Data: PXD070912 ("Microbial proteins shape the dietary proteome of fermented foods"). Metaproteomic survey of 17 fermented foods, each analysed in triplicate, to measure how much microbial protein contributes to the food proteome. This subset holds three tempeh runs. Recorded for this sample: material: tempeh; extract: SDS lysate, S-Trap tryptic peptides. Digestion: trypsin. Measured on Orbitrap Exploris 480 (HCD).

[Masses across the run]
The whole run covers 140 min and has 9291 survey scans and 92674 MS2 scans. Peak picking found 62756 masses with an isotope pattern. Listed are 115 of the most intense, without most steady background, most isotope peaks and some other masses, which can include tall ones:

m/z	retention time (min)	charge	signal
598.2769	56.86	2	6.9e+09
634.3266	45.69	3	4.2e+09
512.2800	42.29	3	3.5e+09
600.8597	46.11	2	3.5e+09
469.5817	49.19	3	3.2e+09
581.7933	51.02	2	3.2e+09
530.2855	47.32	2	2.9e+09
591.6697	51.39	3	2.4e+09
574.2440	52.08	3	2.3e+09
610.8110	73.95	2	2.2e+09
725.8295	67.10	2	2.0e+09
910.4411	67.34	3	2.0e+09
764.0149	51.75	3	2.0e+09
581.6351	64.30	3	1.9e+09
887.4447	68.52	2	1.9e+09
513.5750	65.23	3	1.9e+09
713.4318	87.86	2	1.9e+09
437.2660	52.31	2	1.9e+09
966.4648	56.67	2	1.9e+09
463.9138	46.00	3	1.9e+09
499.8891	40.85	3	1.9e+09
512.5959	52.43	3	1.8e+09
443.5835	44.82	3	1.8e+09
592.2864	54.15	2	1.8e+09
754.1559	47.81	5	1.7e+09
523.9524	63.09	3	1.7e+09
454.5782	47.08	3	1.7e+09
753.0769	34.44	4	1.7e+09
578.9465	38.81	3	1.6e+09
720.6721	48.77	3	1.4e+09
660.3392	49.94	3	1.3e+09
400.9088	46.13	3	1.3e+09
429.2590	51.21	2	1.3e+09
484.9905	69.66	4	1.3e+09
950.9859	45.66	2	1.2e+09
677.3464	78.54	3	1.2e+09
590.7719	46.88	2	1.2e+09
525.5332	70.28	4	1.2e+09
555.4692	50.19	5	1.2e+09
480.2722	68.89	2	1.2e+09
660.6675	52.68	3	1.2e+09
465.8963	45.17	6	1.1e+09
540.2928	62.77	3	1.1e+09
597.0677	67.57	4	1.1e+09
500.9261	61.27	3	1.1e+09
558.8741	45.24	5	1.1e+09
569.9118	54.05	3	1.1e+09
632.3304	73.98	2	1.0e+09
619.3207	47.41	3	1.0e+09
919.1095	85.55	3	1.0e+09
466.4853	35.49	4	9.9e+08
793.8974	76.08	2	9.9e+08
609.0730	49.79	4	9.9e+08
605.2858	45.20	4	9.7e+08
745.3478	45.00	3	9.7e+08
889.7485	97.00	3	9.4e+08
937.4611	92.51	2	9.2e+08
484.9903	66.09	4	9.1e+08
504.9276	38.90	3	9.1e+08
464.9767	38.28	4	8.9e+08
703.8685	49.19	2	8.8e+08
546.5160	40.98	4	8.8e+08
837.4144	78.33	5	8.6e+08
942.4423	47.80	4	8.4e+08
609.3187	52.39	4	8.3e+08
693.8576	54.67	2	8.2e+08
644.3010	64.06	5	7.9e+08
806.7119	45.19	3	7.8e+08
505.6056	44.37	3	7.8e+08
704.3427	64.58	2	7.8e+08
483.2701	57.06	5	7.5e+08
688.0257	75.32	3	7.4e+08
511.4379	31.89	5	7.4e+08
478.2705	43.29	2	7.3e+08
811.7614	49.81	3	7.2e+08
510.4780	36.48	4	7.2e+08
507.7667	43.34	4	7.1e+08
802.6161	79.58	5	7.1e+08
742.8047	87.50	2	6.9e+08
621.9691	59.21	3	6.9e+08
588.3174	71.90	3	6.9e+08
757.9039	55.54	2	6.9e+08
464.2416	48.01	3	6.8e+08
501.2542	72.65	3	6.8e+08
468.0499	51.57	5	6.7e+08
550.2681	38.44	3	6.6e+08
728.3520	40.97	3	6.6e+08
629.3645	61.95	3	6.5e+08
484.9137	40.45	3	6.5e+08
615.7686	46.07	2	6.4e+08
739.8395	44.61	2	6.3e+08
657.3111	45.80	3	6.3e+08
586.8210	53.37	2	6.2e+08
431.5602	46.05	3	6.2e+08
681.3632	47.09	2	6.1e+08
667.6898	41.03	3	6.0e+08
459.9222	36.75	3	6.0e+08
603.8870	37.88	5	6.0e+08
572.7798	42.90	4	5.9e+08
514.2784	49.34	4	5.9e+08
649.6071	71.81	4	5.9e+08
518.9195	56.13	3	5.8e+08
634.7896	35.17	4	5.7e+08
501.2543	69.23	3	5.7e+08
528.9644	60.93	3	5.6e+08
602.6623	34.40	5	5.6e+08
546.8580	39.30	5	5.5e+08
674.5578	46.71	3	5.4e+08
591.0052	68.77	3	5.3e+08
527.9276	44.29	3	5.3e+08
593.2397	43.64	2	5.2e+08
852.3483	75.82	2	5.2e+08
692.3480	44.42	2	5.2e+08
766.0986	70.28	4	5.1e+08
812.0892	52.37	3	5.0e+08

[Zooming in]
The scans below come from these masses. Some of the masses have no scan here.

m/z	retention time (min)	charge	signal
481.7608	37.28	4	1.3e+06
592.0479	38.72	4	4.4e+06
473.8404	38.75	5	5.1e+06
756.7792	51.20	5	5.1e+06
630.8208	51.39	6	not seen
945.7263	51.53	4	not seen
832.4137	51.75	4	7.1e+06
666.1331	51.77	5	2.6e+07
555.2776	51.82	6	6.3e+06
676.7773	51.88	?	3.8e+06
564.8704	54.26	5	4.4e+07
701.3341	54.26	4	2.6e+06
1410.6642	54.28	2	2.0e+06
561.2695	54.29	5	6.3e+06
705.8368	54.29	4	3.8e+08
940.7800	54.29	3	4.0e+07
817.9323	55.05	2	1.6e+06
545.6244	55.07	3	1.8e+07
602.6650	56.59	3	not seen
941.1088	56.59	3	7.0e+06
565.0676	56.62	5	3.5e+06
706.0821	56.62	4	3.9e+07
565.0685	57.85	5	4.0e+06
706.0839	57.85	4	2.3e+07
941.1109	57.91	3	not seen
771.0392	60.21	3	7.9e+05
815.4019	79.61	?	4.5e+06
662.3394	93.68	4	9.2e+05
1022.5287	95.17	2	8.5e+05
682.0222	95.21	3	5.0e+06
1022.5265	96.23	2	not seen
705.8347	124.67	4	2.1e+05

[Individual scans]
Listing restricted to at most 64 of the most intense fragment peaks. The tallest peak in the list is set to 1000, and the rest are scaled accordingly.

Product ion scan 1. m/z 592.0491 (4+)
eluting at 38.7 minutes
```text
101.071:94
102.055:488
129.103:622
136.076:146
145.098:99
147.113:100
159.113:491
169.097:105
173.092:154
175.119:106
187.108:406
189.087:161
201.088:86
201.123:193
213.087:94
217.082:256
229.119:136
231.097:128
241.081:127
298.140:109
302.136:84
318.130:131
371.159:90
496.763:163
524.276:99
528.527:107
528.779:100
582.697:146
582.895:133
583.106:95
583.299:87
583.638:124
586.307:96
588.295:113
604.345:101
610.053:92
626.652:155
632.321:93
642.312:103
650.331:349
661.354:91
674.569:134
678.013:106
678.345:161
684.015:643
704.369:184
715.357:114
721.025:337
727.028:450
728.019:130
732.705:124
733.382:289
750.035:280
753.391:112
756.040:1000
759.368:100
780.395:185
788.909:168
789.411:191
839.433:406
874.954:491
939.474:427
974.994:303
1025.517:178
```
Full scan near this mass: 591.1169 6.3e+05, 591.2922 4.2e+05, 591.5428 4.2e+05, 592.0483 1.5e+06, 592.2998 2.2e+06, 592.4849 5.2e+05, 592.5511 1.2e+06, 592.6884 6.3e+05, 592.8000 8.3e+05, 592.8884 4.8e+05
Peak assignments:
ion	m/z
imm E	102.055
y1-H2O	129.103
internal-TA-CO	145.098
y1	147.113
a2	159.113
b2-H2O	169.097
internal-TA	173.092
b2	187.108
internal-SE-CO	189.087
internal-AE	201.088
internal-ET-H2O	213.087
internal-SE	217.082
internal-ET	231.097
b3-H2O	298.140
internal-ETA	302.136
internal-SET	318.130
y8^2	496.763
y16^3	583.638
y10-NH3^2	588.295
y5	604.345
y17^3	626.652
y11^2	632.321
y18^3	650.331
y19^3	684.015
y20^3	727.028
y6	733.382
y13^2	753.391
y21^3	756.040
y14-NH3^2	780.395
y14^2	788.909
y14^2+i	789.411
y15^2	839.433
y16^2	874.954
y17^2	939.474
y18^2	974.994
y19^2	1025.517
Candidate sequences:
* VSETAEATANKAAEMKEATREK (99%)

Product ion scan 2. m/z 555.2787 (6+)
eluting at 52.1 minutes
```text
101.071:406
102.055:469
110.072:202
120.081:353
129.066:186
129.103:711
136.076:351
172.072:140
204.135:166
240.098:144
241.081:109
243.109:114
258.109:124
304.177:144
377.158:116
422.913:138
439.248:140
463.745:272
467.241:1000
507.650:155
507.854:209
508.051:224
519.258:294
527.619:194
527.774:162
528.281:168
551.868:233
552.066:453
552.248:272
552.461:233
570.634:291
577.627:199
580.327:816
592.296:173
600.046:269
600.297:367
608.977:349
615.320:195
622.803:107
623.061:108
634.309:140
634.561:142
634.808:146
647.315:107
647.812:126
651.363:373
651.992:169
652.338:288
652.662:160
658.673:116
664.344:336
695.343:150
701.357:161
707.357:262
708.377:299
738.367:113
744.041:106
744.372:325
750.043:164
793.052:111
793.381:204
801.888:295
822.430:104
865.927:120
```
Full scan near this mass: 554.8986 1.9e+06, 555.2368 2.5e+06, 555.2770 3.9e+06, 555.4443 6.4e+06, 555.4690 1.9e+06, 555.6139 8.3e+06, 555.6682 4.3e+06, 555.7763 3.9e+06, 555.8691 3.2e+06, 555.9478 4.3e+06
Peak assignments:
ion	m/z
imm Q	101.071
imm E	102.055
imm H	110.072
imm F	120.081
internal-AG	129.066
y1-H2O	129.103
imm Y	136.076
internal-GN	172.072
y2	204.135
internal-QE-H2O	240.098
internal-NQ	243.109
internal-QE	258.109
b2	304.177
a3	439.248
y9^2	463.745
b3	467.241
y10-NH3^2	519.258
y10^2	527.774
y10^2+i	528.281
y15^3	577.627
b4	580.327
y11^2	592.296
y16^3	615.320
y12-H2O^2	647.315
y12-NH3^2	647.812
b5	651.363
y17^3	664.344
y18^3	707.357
y19^3	750.043
y20^3	793.052
y14-NH3^2	793.381
y14^2	801.888
b7	822.430
y15^2	865.927
Candidate sequences:
* RFYLAGNQEQEFLKYQQEQGGHQSQKGK (99%)

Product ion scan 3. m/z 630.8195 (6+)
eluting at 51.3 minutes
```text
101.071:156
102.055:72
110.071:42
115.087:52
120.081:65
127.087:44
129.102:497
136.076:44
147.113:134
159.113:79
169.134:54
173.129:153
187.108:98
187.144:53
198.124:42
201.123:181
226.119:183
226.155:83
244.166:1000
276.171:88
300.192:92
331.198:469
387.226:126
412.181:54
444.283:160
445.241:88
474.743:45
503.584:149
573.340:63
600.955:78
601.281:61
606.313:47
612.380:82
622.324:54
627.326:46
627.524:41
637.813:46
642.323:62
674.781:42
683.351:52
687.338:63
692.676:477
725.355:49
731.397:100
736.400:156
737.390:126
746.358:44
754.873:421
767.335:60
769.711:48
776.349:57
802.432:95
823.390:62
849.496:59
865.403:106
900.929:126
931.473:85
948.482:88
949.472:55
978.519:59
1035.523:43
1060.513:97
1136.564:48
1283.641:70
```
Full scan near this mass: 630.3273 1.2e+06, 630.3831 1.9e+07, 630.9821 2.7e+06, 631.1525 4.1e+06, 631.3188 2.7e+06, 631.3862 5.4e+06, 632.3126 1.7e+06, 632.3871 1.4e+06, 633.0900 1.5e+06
Peak assignments:
ion	m/z
imm Q	101.071
imm E	102.055
imm H	110.071
imm F	120.081
y1-H2O	129.102
imm Y	136.076
y1	147.113
b2	276.171
y4	445.241
y8^2	474.743
y13^3	503.584
y5	573.340
b10^2	606.313
y11^2	642.323
b12^2	683.351
b18^3	692.676
y6	736.400
y13-NH3^2	746.358
y13^2	754.873
y8	948.482
y9	1035.523
y10	1136.564
y11	1283.641
Candidate sequences:
* KFPPQQQQTQPGKEHAMNPVPQFTSPDYKPSNK (90%)

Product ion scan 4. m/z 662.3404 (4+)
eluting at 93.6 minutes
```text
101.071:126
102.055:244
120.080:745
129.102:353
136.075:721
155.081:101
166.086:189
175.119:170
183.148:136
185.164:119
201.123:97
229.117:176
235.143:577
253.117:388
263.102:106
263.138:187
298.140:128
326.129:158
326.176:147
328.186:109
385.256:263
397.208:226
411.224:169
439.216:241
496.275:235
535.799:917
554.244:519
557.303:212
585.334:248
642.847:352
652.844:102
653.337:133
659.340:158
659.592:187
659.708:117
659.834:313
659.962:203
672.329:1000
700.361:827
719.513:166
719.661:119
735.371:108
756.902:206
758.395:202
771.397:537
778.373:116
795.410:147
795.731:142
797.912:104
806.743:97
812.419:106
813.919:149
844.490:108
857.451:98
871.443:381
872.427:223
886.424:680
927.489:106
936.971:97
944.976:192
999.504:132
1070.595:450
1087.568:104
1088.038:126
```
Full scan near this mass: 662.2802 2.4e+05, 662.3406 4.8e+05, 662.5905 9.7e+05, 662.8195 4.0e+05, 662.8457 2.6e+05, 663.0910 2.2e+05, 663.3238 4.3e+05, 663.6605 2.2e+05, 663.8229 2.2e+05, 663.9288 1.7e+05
Peak assignments:
ion	m/z
imm E	102.055
imm F	120.080
imm Y	136.075
y1	175.119
internal-LD-CO	201.123
internal-LD	229.117
a2	235.143
internal-FD	263.102
b2	263.138
internal-PLDA	397.208
internal-PLDAV	496.275
y9^2	535.799
y10^2	585.334
y11^2	642.847
b6	659.340
y12^2	700.361
y13^2	756.902
b7	758.395
y21^3	795.410
y14^2	813.919
y7	844.490
y15^2	871.443
y16^2	944.976
y9	1070.595
Candidate sequences:
* VYPLDAVFDNLDDVPEDIKANKR (99%)

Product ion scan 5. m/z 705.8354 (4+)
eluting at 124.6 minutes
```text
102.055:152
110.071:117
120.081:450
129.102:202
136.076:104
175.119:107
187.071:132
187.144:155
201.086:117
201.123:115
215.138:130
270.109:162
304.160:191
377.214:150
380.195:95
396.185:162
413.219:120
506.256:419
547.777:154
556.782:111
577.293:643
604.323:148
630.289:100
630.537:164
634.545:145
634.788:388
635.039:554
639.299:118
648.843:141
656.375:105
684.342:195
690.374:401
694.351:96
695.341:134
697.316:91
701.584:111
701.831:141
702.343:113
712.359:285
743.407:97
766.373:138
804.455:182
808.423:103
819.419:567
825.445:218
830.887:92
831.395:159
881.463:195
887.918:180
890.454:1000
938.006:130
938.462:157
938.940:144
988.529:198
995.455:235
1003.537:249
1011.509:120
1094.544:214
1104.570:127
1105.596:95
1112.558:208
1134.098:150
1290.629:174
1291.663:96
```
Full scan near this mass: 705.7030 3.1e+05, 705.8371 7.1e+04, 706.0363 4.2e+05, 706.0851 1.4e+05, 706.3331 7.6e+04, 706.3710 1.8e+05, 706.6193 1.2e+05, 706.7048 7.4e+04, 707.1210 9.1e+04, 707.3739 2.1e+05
Peak assignments:
ion	m/z
imm E	102.055
imm H	110.071
imm F	120.081
y1	175.119
y2	304.160
b6	684.342
p-NH3^4	701.584
p-NH3^4+i	701.831
y13^2	766.373
y14^2	830.887
y14^2+i	831.395
y15^2	887.918
y17^2	995.455
Candidate sequences:
* HFLAQSFNTNEDTAEKLRSPDDER (90%)
Likely co-fragmented peptide: QAGGVLDAIGETIAEIAETTR/3 at m/z 705.70, with y3 377.214, y4 506.256, y5 577.293, y6 690.374, b8 712.359, y7 819.419, b9 825.445, y8 890.454, y9 1003.537, b11 1011.509, b12 1112.558

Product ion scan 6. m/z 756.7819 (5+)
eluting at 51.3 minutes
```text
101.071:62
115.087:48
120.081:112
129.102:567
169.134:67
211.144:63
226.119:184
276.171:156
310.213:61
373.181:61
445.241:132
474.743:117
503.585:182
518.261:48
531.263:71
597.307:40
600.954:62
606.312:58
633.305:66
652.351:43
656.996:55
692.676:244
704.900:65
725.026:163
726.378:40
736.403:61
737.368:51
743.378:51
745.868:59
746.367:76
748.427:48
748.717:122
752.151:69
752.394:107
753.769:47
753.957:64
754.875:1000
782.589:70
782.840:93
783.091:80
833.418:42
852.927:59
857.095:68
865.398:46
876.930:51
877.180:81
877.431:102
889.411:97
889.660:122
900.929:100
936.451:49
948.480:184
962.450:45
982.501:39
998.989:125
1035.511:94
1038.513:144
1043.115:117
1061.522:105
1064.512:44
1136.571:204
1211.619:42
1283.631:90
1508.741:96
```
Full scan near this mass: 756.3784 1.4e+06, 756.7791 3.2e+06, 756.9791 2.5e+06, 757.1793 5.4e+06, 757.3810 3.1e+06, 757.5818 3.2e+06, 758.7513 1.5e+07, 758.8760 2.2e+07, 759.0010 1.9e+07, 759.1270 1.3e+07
Same neutral mass as scan 3, at another charge and at about the same time. Recurring here: that scan's y6, y8, y8^2, y9, y10, y11, y13^2 and y13^3.
Peak assignments:
ion	m/z
imm Q	101.071
imm F	120.081
y1-H2O	129.102
internal-PQ	226.119
b2	276.171
y4	445.241
y8^2	474.743
y13^3	503.585
y9^2	518.261
b10-H2O^2	597.307
b10^2	606.312
b18^3	692.676
b19^3	725.026
y6	736.403
y13-H2O^2	745.868
y13-NH3^2	746.367
y13^2	754.875
y7-H2O	833.418
y15^2	852.927
y23^3	857.095
y8	948.480
y9	1035.511
b18^2	1038.513
y28^3	1061.522
y10	1136.571
b10	1211.619
y11	1283.631
y13	1508.741
Candidate sequences:
* KFPPQQQQTQPGKEHAMNPVPQFTSPDYKPSNK (90%)

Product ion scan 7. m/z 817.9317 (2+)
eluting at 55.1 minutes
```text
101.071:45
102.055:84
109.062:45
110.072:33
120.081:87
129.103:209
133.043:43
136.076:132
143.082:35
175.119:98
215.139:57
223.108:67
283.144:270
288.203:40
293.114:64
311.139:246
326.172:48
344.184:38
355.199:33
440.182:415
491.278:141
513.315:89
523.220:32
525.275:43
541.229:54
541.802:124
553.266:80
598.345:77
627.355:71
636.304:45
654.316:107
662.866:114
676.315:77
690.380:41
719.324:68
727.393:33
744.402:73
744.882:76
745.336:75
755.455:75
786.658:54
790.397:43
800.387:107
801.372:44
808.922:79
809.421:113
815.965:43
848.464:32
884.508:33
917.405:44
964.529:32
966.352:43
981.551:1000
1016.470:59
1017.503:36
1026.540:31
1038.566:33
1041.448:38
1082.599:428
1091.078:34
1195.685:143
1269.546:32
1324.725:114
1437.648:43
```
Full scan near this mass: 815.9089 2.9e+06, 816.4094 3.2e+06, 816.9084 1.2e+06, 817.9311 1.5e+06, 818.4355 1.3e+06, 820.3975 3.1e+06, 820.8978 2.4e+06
Peak assignments:
ion	m/z
imm Q	101.071
imm E	102.055
imm F	120.081
imm Y	136.076
y1	175.119
internal-IT	215.139
a2	283.144
y2	288.203
internal-YE	293.114
b2	311.139
internal-EIT-H2O	326.172
internal-EIT	344.184
internal-PEK	355.199
b3	440.182
y8^2	491.278
y4	513.315
a4	525.275
y9^2	541.802
b4	553.266
y10^2	598.345
y5	627.355
b5-H2O	636.304
b5	654.316
y11^2	662.866
y12^2	744.402
y6	755.455
p-H2O^2	808.922
p-NH3^2	809.421
y8-NH3	964.529
y8	981.551
y9	1082.599
y10	1195.685
y11	1324.725
Candidate sequences:
* FYEITPEKNPQLR (99%)

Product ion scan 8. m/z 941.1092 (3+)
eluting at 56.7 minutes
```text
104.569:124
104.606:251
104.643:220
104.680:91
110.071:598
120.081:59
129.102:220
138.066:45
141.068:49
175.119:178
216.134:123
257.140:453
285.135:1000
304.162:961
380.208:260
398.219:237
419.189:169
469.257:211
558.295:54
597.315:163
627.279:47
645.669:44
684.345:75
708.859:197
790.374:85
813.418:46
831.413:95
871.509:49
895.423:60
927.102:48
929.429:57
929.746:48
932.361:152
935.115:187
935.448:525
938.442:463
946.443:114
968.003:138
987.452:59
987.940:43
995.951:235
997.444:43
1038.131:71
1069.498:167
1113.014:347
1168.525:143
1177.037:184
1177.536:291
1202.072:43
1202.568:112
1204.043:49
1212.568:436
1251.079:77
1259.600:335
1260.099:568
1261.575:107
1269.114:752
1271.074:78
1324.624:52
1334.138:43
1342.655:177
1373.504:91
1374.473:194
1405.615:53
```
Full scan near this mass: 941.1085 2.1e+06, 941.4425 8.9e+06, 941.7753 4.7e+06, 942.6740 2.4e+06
Against scan 5, the neutral mass is about 0.99 Da heavier. The peaks in common include scan 5's b6, y1 and y2. Shifted by that mass, divided by the ion's charge: that scan's y17^2 to 995.951.
Peak assignments:
ion	m/z
imm H	110.071
imm F	120.081
y1	175.119
a2	257.140
b2	285.135
y2	304.162
b3-H2O	380.208
b3	398.219
y3	419.189
b4	469.257
y9^2	558.295
b5	597.315
b6	684.345
y12^2	708.859
b7	831.413
y23^3	895.423
b8-NH3	929.429
p-H2O^3	935.115
p-H2O^3+i	935.448
y16^2	938.442
b8	946.443
y17-NH3^2	987.452
y17^2	995.951
y18^2	1069.498
y19^2	1113.014
y20-NH3^2	1168.525
y20^2	1177.037
y20^2+i	1177.536
b21^2	1202.072
b21^2+i	1202.568
y21-NH3^2	1204.043
y21^2	1212.568
b22-NH3^2	1251.079
y22-H2O^2	1260.099
b12	1405.615
Candidate sequences:
* HFLAQSFN[Deamidated]TNEDTAEKLRSPDDER (99%)

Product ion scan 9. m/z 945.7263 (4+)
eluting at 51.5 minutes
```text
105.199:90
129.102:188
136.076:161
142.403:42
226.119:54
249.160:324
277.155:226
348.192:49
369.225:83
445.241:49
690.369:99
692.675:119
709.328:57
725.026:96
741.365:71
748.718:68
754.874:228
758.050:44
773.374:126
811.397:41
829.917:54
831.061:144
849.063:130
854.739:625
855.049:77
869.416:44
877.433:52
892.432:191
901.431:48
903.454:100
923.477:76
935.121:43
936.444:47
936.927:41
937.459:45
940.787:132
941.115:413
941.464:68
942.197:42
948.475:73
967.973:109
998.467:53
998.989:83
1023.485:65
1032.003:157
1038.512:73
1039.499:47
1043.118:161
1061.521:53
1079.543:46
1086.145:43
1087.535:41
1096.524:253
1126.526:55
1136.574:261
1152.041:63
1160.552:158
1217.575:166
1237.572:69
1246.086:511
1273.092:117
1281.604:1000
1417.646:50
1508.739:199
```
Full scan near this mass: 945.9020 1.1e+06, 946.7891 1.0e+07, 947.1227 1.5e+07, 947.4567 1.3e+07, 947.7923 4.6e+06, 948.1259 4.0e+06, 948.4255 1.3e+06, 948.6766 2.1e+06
Same neutral mass as scan 3, at another charge and at about the same time. The peaks in common include that scan's b18^3, y4, y8, y10 and y13^2.
Peak assignments:
ion	m/z
y1-H2O	129.102
imm Y	136.076
y3	348.192
y4	445.241
b18^3	692.675
b19^3	725.026
y13^2	754.874
b20^3	758.050
p-NH3^4	941.464
y8	948.475
b18^2	1038.512
y28^3	1061.521
y10	1136.574
y13	1508.739
Candidate sequences:
* KFPPQQQQTQPGKEHAMNPVPQFTSPDYKPSNK (90%)

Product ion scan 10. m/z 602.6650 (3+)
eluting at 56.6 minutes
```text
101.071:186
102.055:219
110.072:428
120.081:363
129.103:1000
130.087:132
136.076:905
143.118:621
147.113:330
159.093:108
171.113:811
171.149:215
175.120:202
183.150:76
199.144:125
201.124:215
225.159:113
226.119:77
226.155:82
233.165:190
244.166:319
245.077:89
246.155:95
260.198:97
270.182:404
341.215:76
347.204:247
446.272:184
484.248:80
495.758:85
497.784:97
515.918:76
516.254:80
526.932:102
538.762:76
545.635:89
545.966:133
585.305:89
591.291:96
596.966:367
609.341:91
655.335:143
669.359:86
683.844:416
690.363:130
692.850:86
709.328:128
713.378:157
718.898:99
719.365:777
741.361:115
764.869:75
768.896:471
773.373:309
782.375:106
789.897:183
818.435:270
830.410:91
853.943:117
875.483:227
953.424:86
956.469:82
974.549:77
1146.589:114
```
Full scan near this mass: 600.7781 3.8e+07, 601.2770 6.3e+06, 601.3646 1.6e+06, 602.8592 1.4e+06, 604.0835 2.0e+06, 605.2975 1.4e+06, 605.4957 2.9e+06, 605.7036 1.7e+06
Peak assignments:
ion	m/z
y1-H2O	129.103
y1-NH3	130.087
imm Y	136.076
a2	143.118
y1	147.113
b2	171.113
internal-VV-CO	171.149
internal-VV	199.144
y2	260.198
b3	270.182
y13^2	655.335
y14^2	683.844
y7	690.363
y15^2	719.365
y16^2	768.896
y17^2	818.435
y18^2	853.943
y9	875.483
y10	974.549
y12	1146.589
Candidate sequences:
* VAVVAGYGDVGKGC[Carbamidomethyl]AAALK (90%)

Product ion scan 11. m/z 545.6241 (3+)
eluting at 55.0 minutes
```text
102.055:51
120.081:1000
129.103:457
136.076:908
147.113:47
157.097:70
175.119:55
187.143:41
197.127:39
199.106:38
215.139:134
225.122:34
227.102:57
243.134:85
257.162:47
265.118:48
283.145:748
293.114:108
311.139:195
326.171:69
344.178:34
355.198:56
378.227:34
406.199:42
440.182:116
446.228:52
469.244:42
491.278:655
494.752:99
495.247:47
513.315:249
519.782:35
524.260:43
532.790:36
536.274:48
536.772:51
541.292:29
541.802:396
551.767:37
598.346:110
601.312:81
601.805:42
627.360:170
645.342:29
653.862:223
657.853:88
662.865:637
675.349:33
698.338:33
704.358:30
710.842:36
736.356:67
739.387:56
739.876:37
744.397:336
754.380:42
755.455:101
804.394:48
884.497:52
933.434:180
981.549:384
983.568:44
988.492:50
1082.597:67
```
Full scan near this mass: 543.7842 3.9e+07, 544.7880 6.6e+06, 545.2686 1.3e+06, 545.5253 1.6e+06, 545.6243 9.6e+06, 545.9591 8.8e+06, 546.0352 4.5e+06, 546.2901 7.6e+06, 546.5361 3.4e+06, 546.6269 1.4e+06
The same neutral mass as scan 7, at another charge and at about the same time. Shared peaks include scan 7's y6, y8, y8^2, y9, y9^2, y10^2, y11^2 and y12^2.
Peak assignments:
ion	m/z
imm E	102.055
imm F	120.081
imm Y	136.076
y1	175.119
internal-IT-CO	187.143
internal-IT-H2O	197.127
internal-TP	199.106
internal-IT	215.139
internal-EI-H2O	225.122
internal-PE	227.102
internal-EI	243.134
y4^2	257.162
internal-YE-CO	265.118
a2	283.145
internal-YE	293.114
b2	311.139
internal-PEK	355.198
y6^2	378.227
internal-YEI	406.199
b3	440.182
internal-PEKN	469.244
y8^2	491.278
y4	513.315
y9^2	541.802
y10^2	598.346
y5	627.360
y11-H2O^2	653.862
y11^2	662.865
y12^2	744.397
y6	755.455
y7	884.497
y8	981.549
y9	1082.597
Candidate sequences:
* FYEITPEKNPQLR (99%)

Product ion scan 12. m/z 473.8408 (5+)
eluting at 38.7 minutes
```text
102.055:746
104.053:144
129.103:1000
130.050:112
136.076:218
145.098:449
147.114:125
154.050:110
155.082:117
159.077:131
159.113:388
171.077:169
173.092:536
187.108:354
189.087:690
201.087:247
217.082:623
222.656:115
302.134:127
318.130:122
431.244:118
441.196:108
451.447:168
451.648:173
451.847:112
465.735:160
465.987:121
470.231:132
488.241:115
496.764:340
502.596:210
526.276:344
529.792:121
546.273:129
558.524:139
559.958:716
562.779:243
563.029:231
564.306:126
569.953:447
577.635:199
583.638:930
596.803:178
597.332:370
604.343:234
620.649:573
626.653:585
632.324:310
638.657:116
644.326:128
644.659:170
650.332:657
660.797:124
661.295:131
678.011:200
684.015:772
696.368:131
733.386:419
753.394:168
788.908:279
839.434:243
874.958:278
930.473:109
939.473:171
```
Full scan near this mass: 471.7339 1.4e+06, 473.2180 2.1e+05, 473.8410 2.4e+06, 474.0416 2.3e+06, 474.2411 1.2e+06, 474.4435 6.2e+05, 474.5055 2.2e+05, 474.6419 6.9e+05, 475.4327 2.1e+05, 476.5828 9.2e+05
The same neutral mass as scan 1, at another charge and at about the same time. Shared peaks include scan 1's y14^2, y15^2, y16^2, y16^3, y17^2, y17^3, y18^3 and y19^3.
Peak assignments:
ion	m/z
imm E	102.055
imm M	104.053
y1-H2O	129.103
internal-TA-CO	145.098
y1	147.114
internal-TA-H2O	155.082
a2	159.113
internal-TA	173.092
b2	187.108
internal-SE-CO	189.087
internal-AE	201.087
internal-SE	217.082
internal-ETA	302.134
internal-SET	318.130
y7^2	431.244
b5	488.241
y8^2	496.764
y13^3	502.596
y14^3	526.276
y15^3	559.958
y16^3	583.638
y10^2	596.803
y5	604.343
y17^3	626.653
y11^2	632.324
y18^3	650.332
y19^3	684.015
y12^2	696.368
y6	733.386
y13^2	753.394
y14^2	788.908
y15^2	839.434
y16^2	874.958
y17-H2O^2	930.473
y17^2	939.473
Candidate sequences:
* VSETAEATANKAAEMKEATREK (99%)

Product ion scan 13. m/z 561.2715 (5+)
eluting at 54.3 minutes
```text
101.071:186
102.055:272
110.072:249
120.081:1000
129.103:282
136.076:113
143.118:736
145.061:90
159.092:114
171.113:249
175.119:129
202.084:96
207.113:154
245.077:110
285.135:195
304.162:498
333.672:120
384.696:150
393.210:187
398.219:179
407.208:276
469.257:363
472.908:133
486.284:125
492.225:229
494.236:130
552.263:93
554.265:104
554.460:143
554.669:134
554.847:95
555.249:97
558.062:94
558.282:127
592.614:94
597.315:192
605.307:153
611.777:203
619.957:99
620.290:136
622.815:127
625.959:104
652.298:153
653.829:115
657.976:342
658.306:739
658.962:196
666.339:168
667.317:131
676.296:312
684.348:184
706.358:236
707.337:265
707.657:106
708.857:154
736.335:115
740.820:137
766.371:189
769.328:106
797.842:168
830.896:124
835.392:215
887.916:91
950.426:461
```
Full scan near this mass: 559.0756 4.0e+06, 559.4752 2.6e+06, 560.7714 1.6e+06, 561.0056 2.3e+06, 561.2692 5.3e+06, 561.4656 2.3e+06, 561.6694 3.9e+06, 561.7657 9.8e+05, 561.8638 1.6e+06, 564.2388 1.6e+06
Compared with scan 5, this peptide measures about 17.99 Da lighter. The peaks in common include scan 5's b6, y1, y2, y13^2, y14^2 and y15^2.
Peak assignments:
ion	m/z
imm Q	101.071
imm E	102.055
imm H	110.072
imm F	120.081
y1	175.119
b2	285.135
y2	304.162
b6-H2O^2	333.672
b3	398.219
b7-H2O^2	407.208
b4	469.257
y12^3	472.908
y14^3	554.265
b5	597.315
y16^3	619.957
y16^3+i	620.290
y10^2	622.815
y17^3	657.976
y17^3+i	658.306
b6-H2O	666.339
b6-NH3	667.317
b6	684.348
y12^2	708.857
y13^2	766.371
y14^2	830.896
y15^2	887.916
Candidate sequences:
* HFLAQSFNT[Dehydrated]NEDTAEKLRSPDDER (70%)
* HFLAQS[Dehydrated]FNTNEDTAEKLRSPDDER (15%)
Same sequence; the site is what is uncertain.

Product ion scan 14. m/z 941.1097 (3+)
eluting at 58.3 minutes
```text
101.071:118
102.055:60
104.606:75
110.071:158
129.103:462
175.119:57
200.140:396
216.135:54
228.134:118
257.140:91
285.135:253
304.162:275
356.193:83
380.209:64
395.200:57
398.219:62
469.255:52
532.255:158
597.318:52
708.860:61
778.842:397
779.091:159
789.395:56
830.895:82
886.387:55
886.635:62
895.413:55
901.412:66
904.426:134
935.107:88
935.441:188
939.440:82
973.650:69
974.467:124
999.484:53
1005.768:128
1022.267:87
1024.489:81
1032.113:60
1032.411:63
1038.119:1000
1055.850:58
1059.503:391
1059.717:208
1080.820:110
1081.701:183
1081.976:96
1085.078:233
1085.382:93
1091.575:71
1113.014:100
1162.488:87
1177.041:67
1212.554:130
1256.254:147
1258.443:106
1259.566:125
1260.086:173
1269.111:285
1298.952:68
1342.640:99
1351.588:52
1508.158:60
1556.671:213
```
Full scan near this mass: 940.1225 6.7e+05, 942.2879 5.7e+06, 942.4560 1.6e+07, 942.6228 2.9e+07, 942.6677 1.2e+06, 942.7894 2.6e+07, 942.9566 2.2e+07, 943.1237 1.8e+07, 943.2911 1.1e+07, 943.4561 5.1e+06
The same precursor as scan 8, but 2 min later. A modification may sit on another residue here, which would move the fragments between the two sites. The peaks in common include that scan's b4, b5, y1, y2, y12^2, y19^2, y20^2 and y21^2.
Peak assignments:
ion	m/z
imm Q	101.071
imm E	102.055
imm H	110.071
y1	175.119
a2	257.140
b2	285.135
y2	304.162
b3-H2O	380.209
b3	398.219
b4	469.255
b5	597.318
y12^2	708.860
y14^2	830.895
p-H2O^3	935.107
p-NH3^3	935.441
b17^2	974.467
y19^2	1113.014
y20^2	1177.041
y21^2	1212.554
b22^2	1259.566
y22-H2O^2	1260.086
y22^2	1269.111
y23^2	1342.640
Candidate sequences:
* HFLAQSFNTN[Deamidated]EDTAEKLRSPDDER (70%)
* HFLAQSFN[Deamidated]TNEDTAEKLRSPDDER (15%)
Same sequence; the site is what is uncertain.

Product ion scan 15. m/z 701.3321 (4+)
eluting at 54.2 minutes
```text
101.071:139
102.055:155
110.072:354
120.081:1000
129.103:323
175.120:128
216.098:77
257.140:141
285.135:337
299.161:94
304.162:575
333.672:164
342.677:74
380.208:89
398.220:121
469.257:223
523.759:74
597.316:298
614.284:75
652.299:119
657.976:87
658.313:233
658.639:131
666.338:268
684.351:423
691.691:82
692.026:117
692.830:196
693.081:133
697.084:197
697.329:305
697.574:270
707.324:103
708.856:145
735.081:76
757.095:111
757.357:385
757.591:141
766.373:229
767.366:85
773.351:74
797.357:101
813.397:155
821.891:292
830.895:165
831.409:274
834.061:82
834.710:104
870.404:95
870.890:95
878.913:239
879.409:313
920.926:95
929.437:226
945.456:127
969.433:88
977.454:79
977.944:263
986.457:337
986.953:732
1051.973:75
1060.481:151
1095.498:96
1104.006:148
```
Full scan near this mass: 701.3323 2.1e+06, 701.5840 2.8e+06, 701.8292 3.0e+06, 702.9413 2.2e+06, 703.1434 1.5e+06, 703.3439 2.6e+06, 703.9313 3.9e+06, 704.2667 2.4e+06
Peak assignments: no ion series assigned
Candidate sequences: unassigned

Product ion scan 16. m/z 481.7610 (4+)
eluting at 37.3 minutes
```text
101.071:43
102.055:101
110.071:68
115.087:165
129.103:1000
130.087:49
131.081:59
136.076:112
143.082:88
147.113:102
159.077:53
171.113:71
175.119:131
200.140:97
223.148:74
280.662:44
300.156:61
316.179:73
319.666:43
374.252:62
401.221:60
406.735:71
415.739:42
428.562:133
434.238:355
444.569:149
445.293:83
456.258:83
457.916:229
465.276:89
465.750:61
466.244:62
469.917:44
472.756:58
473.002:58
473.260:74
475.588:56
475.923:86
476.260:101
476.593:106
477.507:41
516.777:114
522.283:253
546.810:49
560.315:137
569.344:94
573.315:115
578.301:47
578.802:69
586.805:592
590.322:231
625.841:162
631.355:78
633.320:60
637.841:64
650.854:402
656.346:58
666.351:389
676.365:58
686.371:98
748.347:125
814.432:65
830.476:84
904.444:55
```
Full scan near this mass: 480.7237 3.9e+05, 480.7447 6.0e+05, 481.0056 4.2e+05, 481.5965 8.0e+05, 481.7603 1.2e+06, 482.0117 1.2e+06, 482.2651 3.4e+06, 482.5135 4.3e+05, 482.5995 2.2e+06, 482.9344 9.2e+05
Peak assignments:
ion	m/z
imm Q	101.071
imm E	102.055
y1-H2O	129.103
y1-NH3	130.087
imm Y	136.076
y1	147.113
b2	200.140
y8-H2O^2	406.735
y8^2	415.739
y9^2	465.276
p-NH3^4	477.507
y10^2	546.810
y11^2	590.322
y12^2	625.841
y13^2	676.365
y8	830.476
Candidate sequences:
* AKSAGGTTASYVGEKAVQAK (90%)
Likely co-fragmented peptide: LGELKDSAADAAKR/3 at m/z 482.26, with b2 171.113, y1 175.119, b3 300.156, y3 374.252, y5 560.315, y6 631.355, b8 814.432, y9 904.444

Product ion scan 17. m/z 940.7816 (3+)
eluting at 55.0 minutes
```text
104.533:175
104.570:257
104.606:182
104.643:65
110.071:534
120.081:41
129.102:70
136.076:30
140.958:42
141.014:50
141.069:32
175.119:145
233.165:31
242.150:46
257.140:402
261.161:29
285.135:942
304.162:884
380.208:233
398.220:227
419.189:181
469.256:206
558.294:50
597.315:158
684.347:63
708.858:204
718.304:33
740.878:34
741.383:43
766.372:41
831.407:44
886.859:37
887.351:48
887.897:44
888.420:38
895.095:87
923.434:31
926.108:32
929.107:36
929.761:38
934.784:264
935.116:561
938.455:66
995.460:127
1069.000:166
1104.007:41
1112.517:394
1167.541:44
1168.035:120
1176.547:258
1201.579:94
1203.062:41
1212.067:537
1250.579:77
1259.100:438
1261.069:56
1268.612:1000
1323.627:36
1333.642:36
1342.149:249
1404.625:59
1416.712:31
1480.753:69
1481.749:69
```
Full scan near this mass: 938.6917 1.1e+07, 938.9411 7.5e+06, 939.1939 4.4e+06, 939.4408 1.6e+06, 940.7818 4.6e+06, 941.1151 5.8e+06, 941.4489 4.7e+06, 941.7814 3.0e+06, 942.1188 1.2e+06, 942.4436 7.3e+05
Same neutral mass as scan 5, in a different charge state, but 70 min earlier. Shared peaks include scan 5's b6, y1, y2, y13^2 and y17^2.
Peak assignments:
ion	m/z
imm H	110.071
imm F	120.081
y1	175.119
internal-FL-CO	233.165
a2	257.140
internal-FL	261.161
b2	285.135
y2	304.162
b3-H2O	380.208
b3	398.220
y3	419.189
b4	469.256
y9^2	558.294
b5	597.315
b6	684.347
y12^2	708.858
y6	718.304
y13^2	766.372
b7	831.407
y23^3	895.095
p-H2O^3	934.784
p-NH3^3	935.116
y16^2	938.455
y17^2	995.460
y18^2	1069.000
y19-NH3^2	1104.007
y19^2	1112.517
y20-H2O^2	1167.541
y20-NH3^2	1168.035
y20^2	1176.547
b21^2	1201.579
y21-H2O^2	1203.062
y21^2	1212.067
b22-NH3^2	1250.579
b22^2	1259.100
y22^2	1268.612
b23^2	1323.627
y23-NH3^2	1333.642
y23^2	1342.149
b12	1404.625
y12	1416.712
Candidate sequences:
* HFLAQSFNTNEDTAEKLRSPDDER (99%)

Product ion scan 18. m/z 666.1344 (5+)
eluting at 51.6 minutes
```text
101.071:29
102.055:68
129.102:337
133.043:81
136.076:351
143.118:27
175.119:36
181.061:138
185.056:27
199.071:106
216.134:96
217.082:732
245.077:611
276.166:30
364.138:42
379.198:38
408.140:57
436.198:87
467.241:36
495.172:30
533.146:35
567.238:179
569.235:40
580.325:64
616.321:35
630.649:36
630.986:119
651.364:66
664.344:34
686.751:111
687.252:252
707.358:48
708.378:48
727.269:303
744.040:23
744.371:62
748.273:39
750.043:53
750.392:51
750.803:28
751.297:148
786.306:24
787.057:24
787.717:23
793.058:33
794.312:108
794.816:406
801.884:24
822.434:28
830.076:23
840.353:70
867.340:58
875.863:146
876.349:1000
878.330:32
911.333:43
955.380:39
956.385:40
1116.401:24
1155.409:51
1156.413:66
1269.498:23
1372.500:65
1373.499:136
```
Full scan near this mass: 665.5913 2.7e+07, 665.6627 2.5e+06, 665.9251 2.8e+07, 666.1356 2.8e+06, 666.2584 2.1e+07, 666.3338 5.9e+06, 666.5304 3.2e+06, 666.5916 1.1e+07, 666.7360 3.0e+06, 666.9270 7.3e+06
Same neutral mass as scan 2, at another charge and at about the same time. The peaks in common include that scan's b4, b5, b7, y14^2, y17^3, y18^3, y19^3 and y20^3.
Peak assignments:
ion	m/z
imm Q	101.071
imm E	102.055
y1-H2O	129.102
imm Y	136.076
b3	467.241
b4	580.325
b5	651.364
y17^3	664.344
y18^3	707.358
b6	708.378
y19^3	750.043
y20^3	793.058
y14^2	801.884
b7	822.434
Candidate sequences:
* RFYLAGNQEQEFLKYQQEQGGHQSQKGK (90%)

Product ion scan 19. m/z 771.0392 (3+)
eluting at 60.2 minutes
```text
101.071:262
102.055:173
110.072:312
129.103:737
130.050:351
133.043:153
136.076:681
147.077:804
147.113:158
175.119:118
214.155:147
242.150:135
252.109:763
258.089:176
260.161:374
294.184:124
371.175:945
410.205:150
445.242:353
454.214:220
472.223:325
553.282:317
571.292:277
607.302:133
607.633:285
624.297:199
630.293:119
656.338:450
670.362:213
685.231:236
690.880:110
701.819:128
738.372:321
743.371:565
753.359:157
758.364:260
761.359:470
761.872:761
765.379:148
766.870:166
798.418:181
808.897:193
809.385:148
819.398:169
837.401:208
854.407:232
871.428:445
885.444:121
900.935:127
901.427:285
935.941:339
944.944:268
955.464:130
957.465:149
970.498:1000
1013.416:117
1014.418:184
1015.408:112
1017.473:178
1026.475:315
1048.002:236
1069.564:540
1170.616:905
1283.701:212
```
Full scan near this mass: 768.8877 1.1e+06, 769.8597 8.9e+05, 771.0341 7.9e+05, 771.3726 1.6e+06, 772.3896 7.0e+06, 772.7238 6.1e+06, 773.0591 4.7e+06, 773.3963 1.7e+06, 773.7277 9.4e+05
Peak assignments:
ion	m/z
imm Q	101.071
imm H	110.072
y1-NH3	130.050
imm Y	136.076
y1	147.077
y2-H2O	242.150
b2	252.109
y2	260.161
b13^2	701.819
y13-H2O^2	753.359
b14^2	758.364
b16^2	837.401
b17^2	901.427
b18-H2O^2	935.941
b18^2	944.944
b19-H2O^2	1017.473
b19^2	1026.475
Candidate sequences:
* HNPPPSTGDRDLDITGQSYIQ (99%)

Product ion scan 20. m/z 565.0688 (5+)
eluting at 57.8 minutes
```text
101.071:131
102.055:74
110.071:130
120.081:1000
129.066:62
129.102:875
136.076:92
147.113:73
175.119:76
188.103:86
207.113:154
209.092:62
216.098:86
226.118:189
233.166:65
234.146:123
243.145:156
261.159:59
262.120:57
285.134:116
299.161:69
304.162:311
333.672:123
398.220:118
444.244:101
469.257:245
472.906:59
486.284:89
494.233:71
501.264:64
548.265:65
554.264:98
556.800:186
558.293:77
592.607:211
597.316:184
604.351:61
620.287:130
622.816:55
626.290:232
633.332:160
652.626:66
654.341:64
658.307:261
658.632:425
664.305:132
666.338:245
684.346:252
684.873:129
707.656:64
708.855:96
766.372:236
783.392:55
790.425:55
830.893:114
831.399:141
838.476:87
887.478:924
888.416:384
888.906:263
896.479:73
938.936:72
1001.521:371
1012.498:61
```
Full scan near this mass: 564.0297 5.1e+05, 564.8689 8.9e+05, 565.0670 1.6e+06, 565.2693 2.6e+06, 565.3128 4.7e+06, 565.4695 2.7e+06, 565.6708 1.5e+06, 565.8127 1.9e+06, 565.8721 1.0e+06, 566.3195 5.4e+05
The same neutral mass as scan 8, in a different charge state. A modification may sit on another residue here, which would move the fragments between the two sites. Recurring here: scan 8's b3, b4, b5, b6, y1, y2, y9^2 and y12^2.
Peak assignments:
ion	m/z
imm Q	101.071
imm E	102.055
imm H	110.071
imm F	120.081
y1	175.119
internal-QS-CO	188.103
internal-QS	216.098
internal-FL-CO	233.166
internal-FL	261.159
internal-FN	262.120
b2	285.134
b5^2	299.161
y2	304.162
b6-H2O^2	333.672
b3	398.220
b4	469.257
y12^3	472.906
y14^3	554.264
y9^2	558.293
y15^3	592.607
b5	597.316
y10^2	622.816
y16^3	626.290
y17^3	664.305
b6-H2O	666.338
b6	684.346
y12^2	708.855
y13^2	766.372
y14^2	830.893
y14^2+i	831.399
y16^2	938.936
Candidate sequences:
* HFLAQSFNTN[Deamidated]EDTAEKLRSPDDER (90%)

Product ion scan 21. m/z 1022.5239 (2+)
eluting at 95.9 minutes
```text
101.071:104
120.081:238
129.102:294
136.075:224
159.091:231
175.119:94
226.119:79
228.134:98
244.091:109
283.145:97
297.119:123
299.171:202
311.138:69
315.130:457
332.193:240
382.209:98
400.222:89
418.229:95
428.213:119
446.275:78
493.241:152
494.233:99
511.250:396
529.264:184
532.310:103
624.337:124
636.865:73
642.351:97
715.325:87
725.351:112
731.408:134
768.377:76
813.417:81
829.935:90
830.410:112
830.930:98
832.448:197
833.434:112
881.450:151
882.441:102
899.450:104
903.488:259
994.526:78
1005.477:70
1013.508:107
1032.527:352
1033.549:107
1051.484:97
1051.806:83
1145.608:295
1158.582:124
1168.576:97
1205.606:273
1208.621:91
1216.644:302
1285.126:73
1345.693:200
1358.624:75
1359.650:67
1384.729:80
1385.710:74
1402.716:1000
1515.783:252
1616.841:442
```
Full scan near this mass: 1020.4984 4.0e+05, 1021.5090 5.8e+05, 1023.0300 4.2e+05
Peak assignments:
ion	m/z
imm Q	101.071
y1-H2O	129.102
b2	244.091
b3-H2O	297.119
internal-NAI	299.171
b3	315.130
y3	332.193
b4	428.213
b5-H2O	511.250
b5	529.264
y5	532.310
b6-H2O	624.337
b6	642.351
y7	731.408
y8	832.448
b9-H2O	881.450
b9	899.450
y9	903.488
b10-H2O	994.526
p-H2O^2	1013.508
y10	1032.527
y11	1145.608
y12	1216.644
y13	1345.693
y14-H2O	1384.729
y14-NH3	1385.710
y14	1402.716
y15	1515.783
y16	1616.841
Candidate sequences:
* ENAITIGEALEATAQTVGQK (90%)

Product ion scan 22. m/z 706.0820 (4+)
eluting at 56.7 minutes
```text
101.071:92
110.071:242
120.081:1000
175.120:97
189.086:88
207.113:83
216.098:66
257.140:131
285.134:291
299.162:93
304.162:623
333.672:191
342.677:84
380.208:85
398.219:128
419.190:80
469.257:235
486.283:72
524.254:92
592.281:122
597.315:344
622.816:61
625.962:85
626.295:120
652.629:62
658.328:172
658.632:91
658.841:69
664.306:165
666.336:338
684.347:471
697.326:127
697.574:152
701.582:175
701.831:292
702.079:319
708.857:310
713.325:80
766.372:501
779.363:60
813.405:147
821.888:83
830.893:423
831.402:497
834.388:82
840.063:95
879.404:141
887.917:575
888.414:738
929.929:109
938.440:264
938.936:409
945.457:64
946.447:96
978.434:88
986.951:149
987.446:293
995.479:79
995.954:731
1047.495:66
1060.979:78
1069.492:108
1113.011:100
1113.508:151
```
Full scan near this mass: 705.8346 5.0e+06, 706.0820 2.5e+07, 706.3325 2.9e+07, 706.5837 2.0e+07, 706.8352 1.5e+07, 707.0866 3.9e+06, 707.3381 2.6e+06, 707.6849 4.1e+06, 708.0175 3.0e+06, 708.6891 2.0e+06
The same neutral mass as scan 8, at another charge and at about the same time. Recurring here: that scan's y1, y2, y3, y12^2, y16^2, y17^2, y18^2 and y19^2.
Peak assignments:
ion	m/z
imm Q	101.071
imm H	110.071
imm F	120.081
y1	175.120
internal-QS	216.098
a2	257.140
b2	285.134
b5^2	299.162
y2	304.162
b6-H2O^2	333.672
b6^2	342.677
b3-H2O	380.208
b3	398.219
y3	419.190
b4	469.257
b9^2	524.254
y15^3	592.281
b5	597.315
y10^2	622.816
y16^3	625.962
y16^3+i	626.295
y11^2	658.328
y17^3	664.306
b6-H2O	666.336
b6	684.347
p-H2O^4	701.582
p-NH3^4	701.831
p-NH3^4+i	702.079
y12^2	708.857
y18^3	713.325
y13^2	766.372
b7-H2O	813.405
y14-H2O^2	821.888
y14^2	830.893
y14^2+i	831.402
b22^3	840.063
y15-NH3^2	879.404
y15^2	887.917
y15^2+i	888.414
y16-NH3^2	929.929
y16^2	938.440
y16^2+i	938.936
b8	946.447
y17-H2O^2	986.951
y17-NH3^2	987.446
y17^2	995.954
b9	1047.495
y18-NH3^2	1060.979
y18^2	1069.492
y19^2	1113.011
y19^2+i	1113.508
Candidate sequences:
* HFLAQSFN[Deamidated]TNEDTAEKLRSPDDER (80%)
* HFLAQSFNTN[Deamidated]EDTAEKLRSPDDER (15%)
Same sequence; the site is what is uncertain.

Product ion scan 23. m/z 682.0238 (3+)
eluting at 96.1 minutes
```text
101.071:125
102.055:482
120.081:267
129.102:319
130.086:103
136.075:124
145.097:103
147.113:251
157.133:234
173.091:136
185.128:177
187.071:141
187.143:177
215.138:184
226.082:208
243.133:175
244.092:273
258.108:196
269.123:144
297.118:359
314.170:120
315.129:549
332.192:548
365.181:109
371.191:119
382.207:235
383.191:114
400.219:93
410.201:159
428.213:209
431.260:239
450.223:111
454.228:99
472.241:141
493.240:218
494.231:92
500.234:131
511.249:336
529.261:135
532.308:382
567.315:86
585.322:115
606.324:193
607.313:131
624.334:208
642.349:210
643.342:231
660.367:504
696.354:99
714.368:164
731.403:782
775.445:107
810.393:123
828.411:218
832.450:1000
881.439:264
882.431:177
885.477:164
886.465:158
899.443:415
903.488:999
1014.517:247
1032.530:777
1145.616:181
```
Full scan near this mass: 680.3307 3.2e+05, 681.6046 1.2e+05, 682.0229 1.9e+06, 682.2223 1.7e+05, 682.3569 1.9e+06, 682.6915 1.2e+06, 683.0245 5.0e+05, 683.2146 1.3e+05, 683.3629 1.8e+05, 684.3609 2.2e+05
Same neutral mass as scan 21, at another charge and at about the same time. The peaks in common include scan 21's b9, y3, y5, y7, y8, y9, y10 and y11.
Peak assignments:
ion	m/z
imm Q	101.071
a1	102.055
y1-H2O	129.102
y1-NH3	130.086
internal-AT-CO	145.097
y1	147.113
internal-AI-CO	157.133
internal-AT	173.091
internal-AI	185.128
internal-GE	187.071
internal-IT-CO	187.143
internal-IT	215.138
b2-H2O	226.082
internal-LE	243.133
b2	244.092
internal-GEA	258.108
b3-H2O	297.118
internal-EAL	314.170
b3	315.129
y3	332.192
internal-IGEA	371.191
a4	400.219
b4-H2O	410.201
b4	428.213
y4	431.260
b5-H2O	511.249
b5	529.261
y5	532.308
b6-H2O	624.334
b6	642.349
y6-NH3	643.342
y6	660.367
y7	731.403
b8-H2O	810.393
b8	828.411
y8	832.450
b9-H2O	881.439
y9-H2O	885.477
y9-NH3	886.465
b9	899.443
y9	903.488
y10-H2O	1014.517
y10	1032.530
y11	1145.616
Candidate sequences:
* ENAITIGEALEATAQTVGQK (99%)

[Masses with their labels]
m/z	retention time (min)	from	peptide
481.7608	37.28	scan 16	AKSAGGTTASYVGEKAVQAK
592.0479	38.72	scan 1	VSETAEATANKAAEMKEATREK
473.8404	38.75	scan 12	VSETAEATANKAAEMKEATREK
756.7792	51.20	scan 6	KFPPQQQQTQPGKEHAMNPVPQFTSPDYKPSNK
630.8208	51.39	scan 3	KFPPQQQQTQPGKEHAMNPVPQFTSPDYKPSNK
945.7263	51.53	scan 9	KFPPQQQQTQPGKEHAMNPVPQFTSPDYKPSNK
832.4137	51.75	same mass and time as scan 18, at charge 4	RFYLAGNQEQEFLKYQQEQGGHQSQKGK
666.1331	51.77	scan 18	RFYLAGNQEQEFLKYQQEQGGHQSQKGK
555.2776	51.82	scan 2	RFYLAGNQEQEFLKYQQEQGGHQSQKGK
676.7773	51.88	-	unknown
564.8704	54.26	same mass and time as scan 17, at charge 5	HFLAQSFNTNEDTAEKLRSPDDER
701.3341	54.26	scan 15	unknown
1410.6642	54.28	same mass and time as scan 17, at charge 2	HFLAQSFNTNEDTAEKLRSPDDER
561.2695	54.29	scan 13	HFLAQSFNT[Dehydrated]NEDTAEKLRSPDDER (site uncertain)
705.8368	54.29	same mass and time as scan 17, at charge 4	HFLAQSFNTNEDTAEKLRSPDDER
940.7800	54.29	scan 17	HFLAQSFNTNEDTAEKLRSPDDER
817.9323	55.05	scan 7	FYEITPEKNPQLR
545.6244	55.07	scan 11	FYEITPEKNPQLR
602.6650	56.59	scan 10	VAVVAGYGDVGKGC[Carbamidomethyl]AAALK
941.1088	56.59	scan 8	HFLAQSFN[Deamidated]TNEDTAEKLRSPDDER
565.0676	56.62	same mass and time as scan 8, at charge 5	HFLAQSFN[Deamidated]TNEDTAEKLRSPDDER
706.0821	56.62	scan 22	HFLAQSFN[Deamidated]TNEDTAEKLRSPDDER (site uncertain)
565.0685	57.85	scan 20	HFLAQSFNTN[Deamidated]EDTAEKLRSPDDER
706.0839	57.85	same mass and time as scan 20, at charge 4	HFLAQSFNTN[Deamidated]EDTAEKLRSPDDER
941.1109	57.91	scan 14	HFLAQSFNTN[Deamidated]EDTAEKLRSPDDER (site uncertain)
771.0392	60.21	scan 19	HNPPPSTGDRDLDITGQSYIQ
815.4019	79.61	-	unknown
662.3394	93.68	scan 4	VYPLDAVFDNLDDVPEDIKANKR
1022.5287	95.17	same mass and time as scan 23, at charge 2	ENAITIGEALEATAQTVGQK
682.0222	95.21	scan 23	ENAITIGEALEATAQTVGQK
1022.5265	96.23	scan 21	ENAITIGEALEATAQTVGQK
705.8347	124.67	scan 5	HFLAQSFNTNEDTAEKLRSPDDER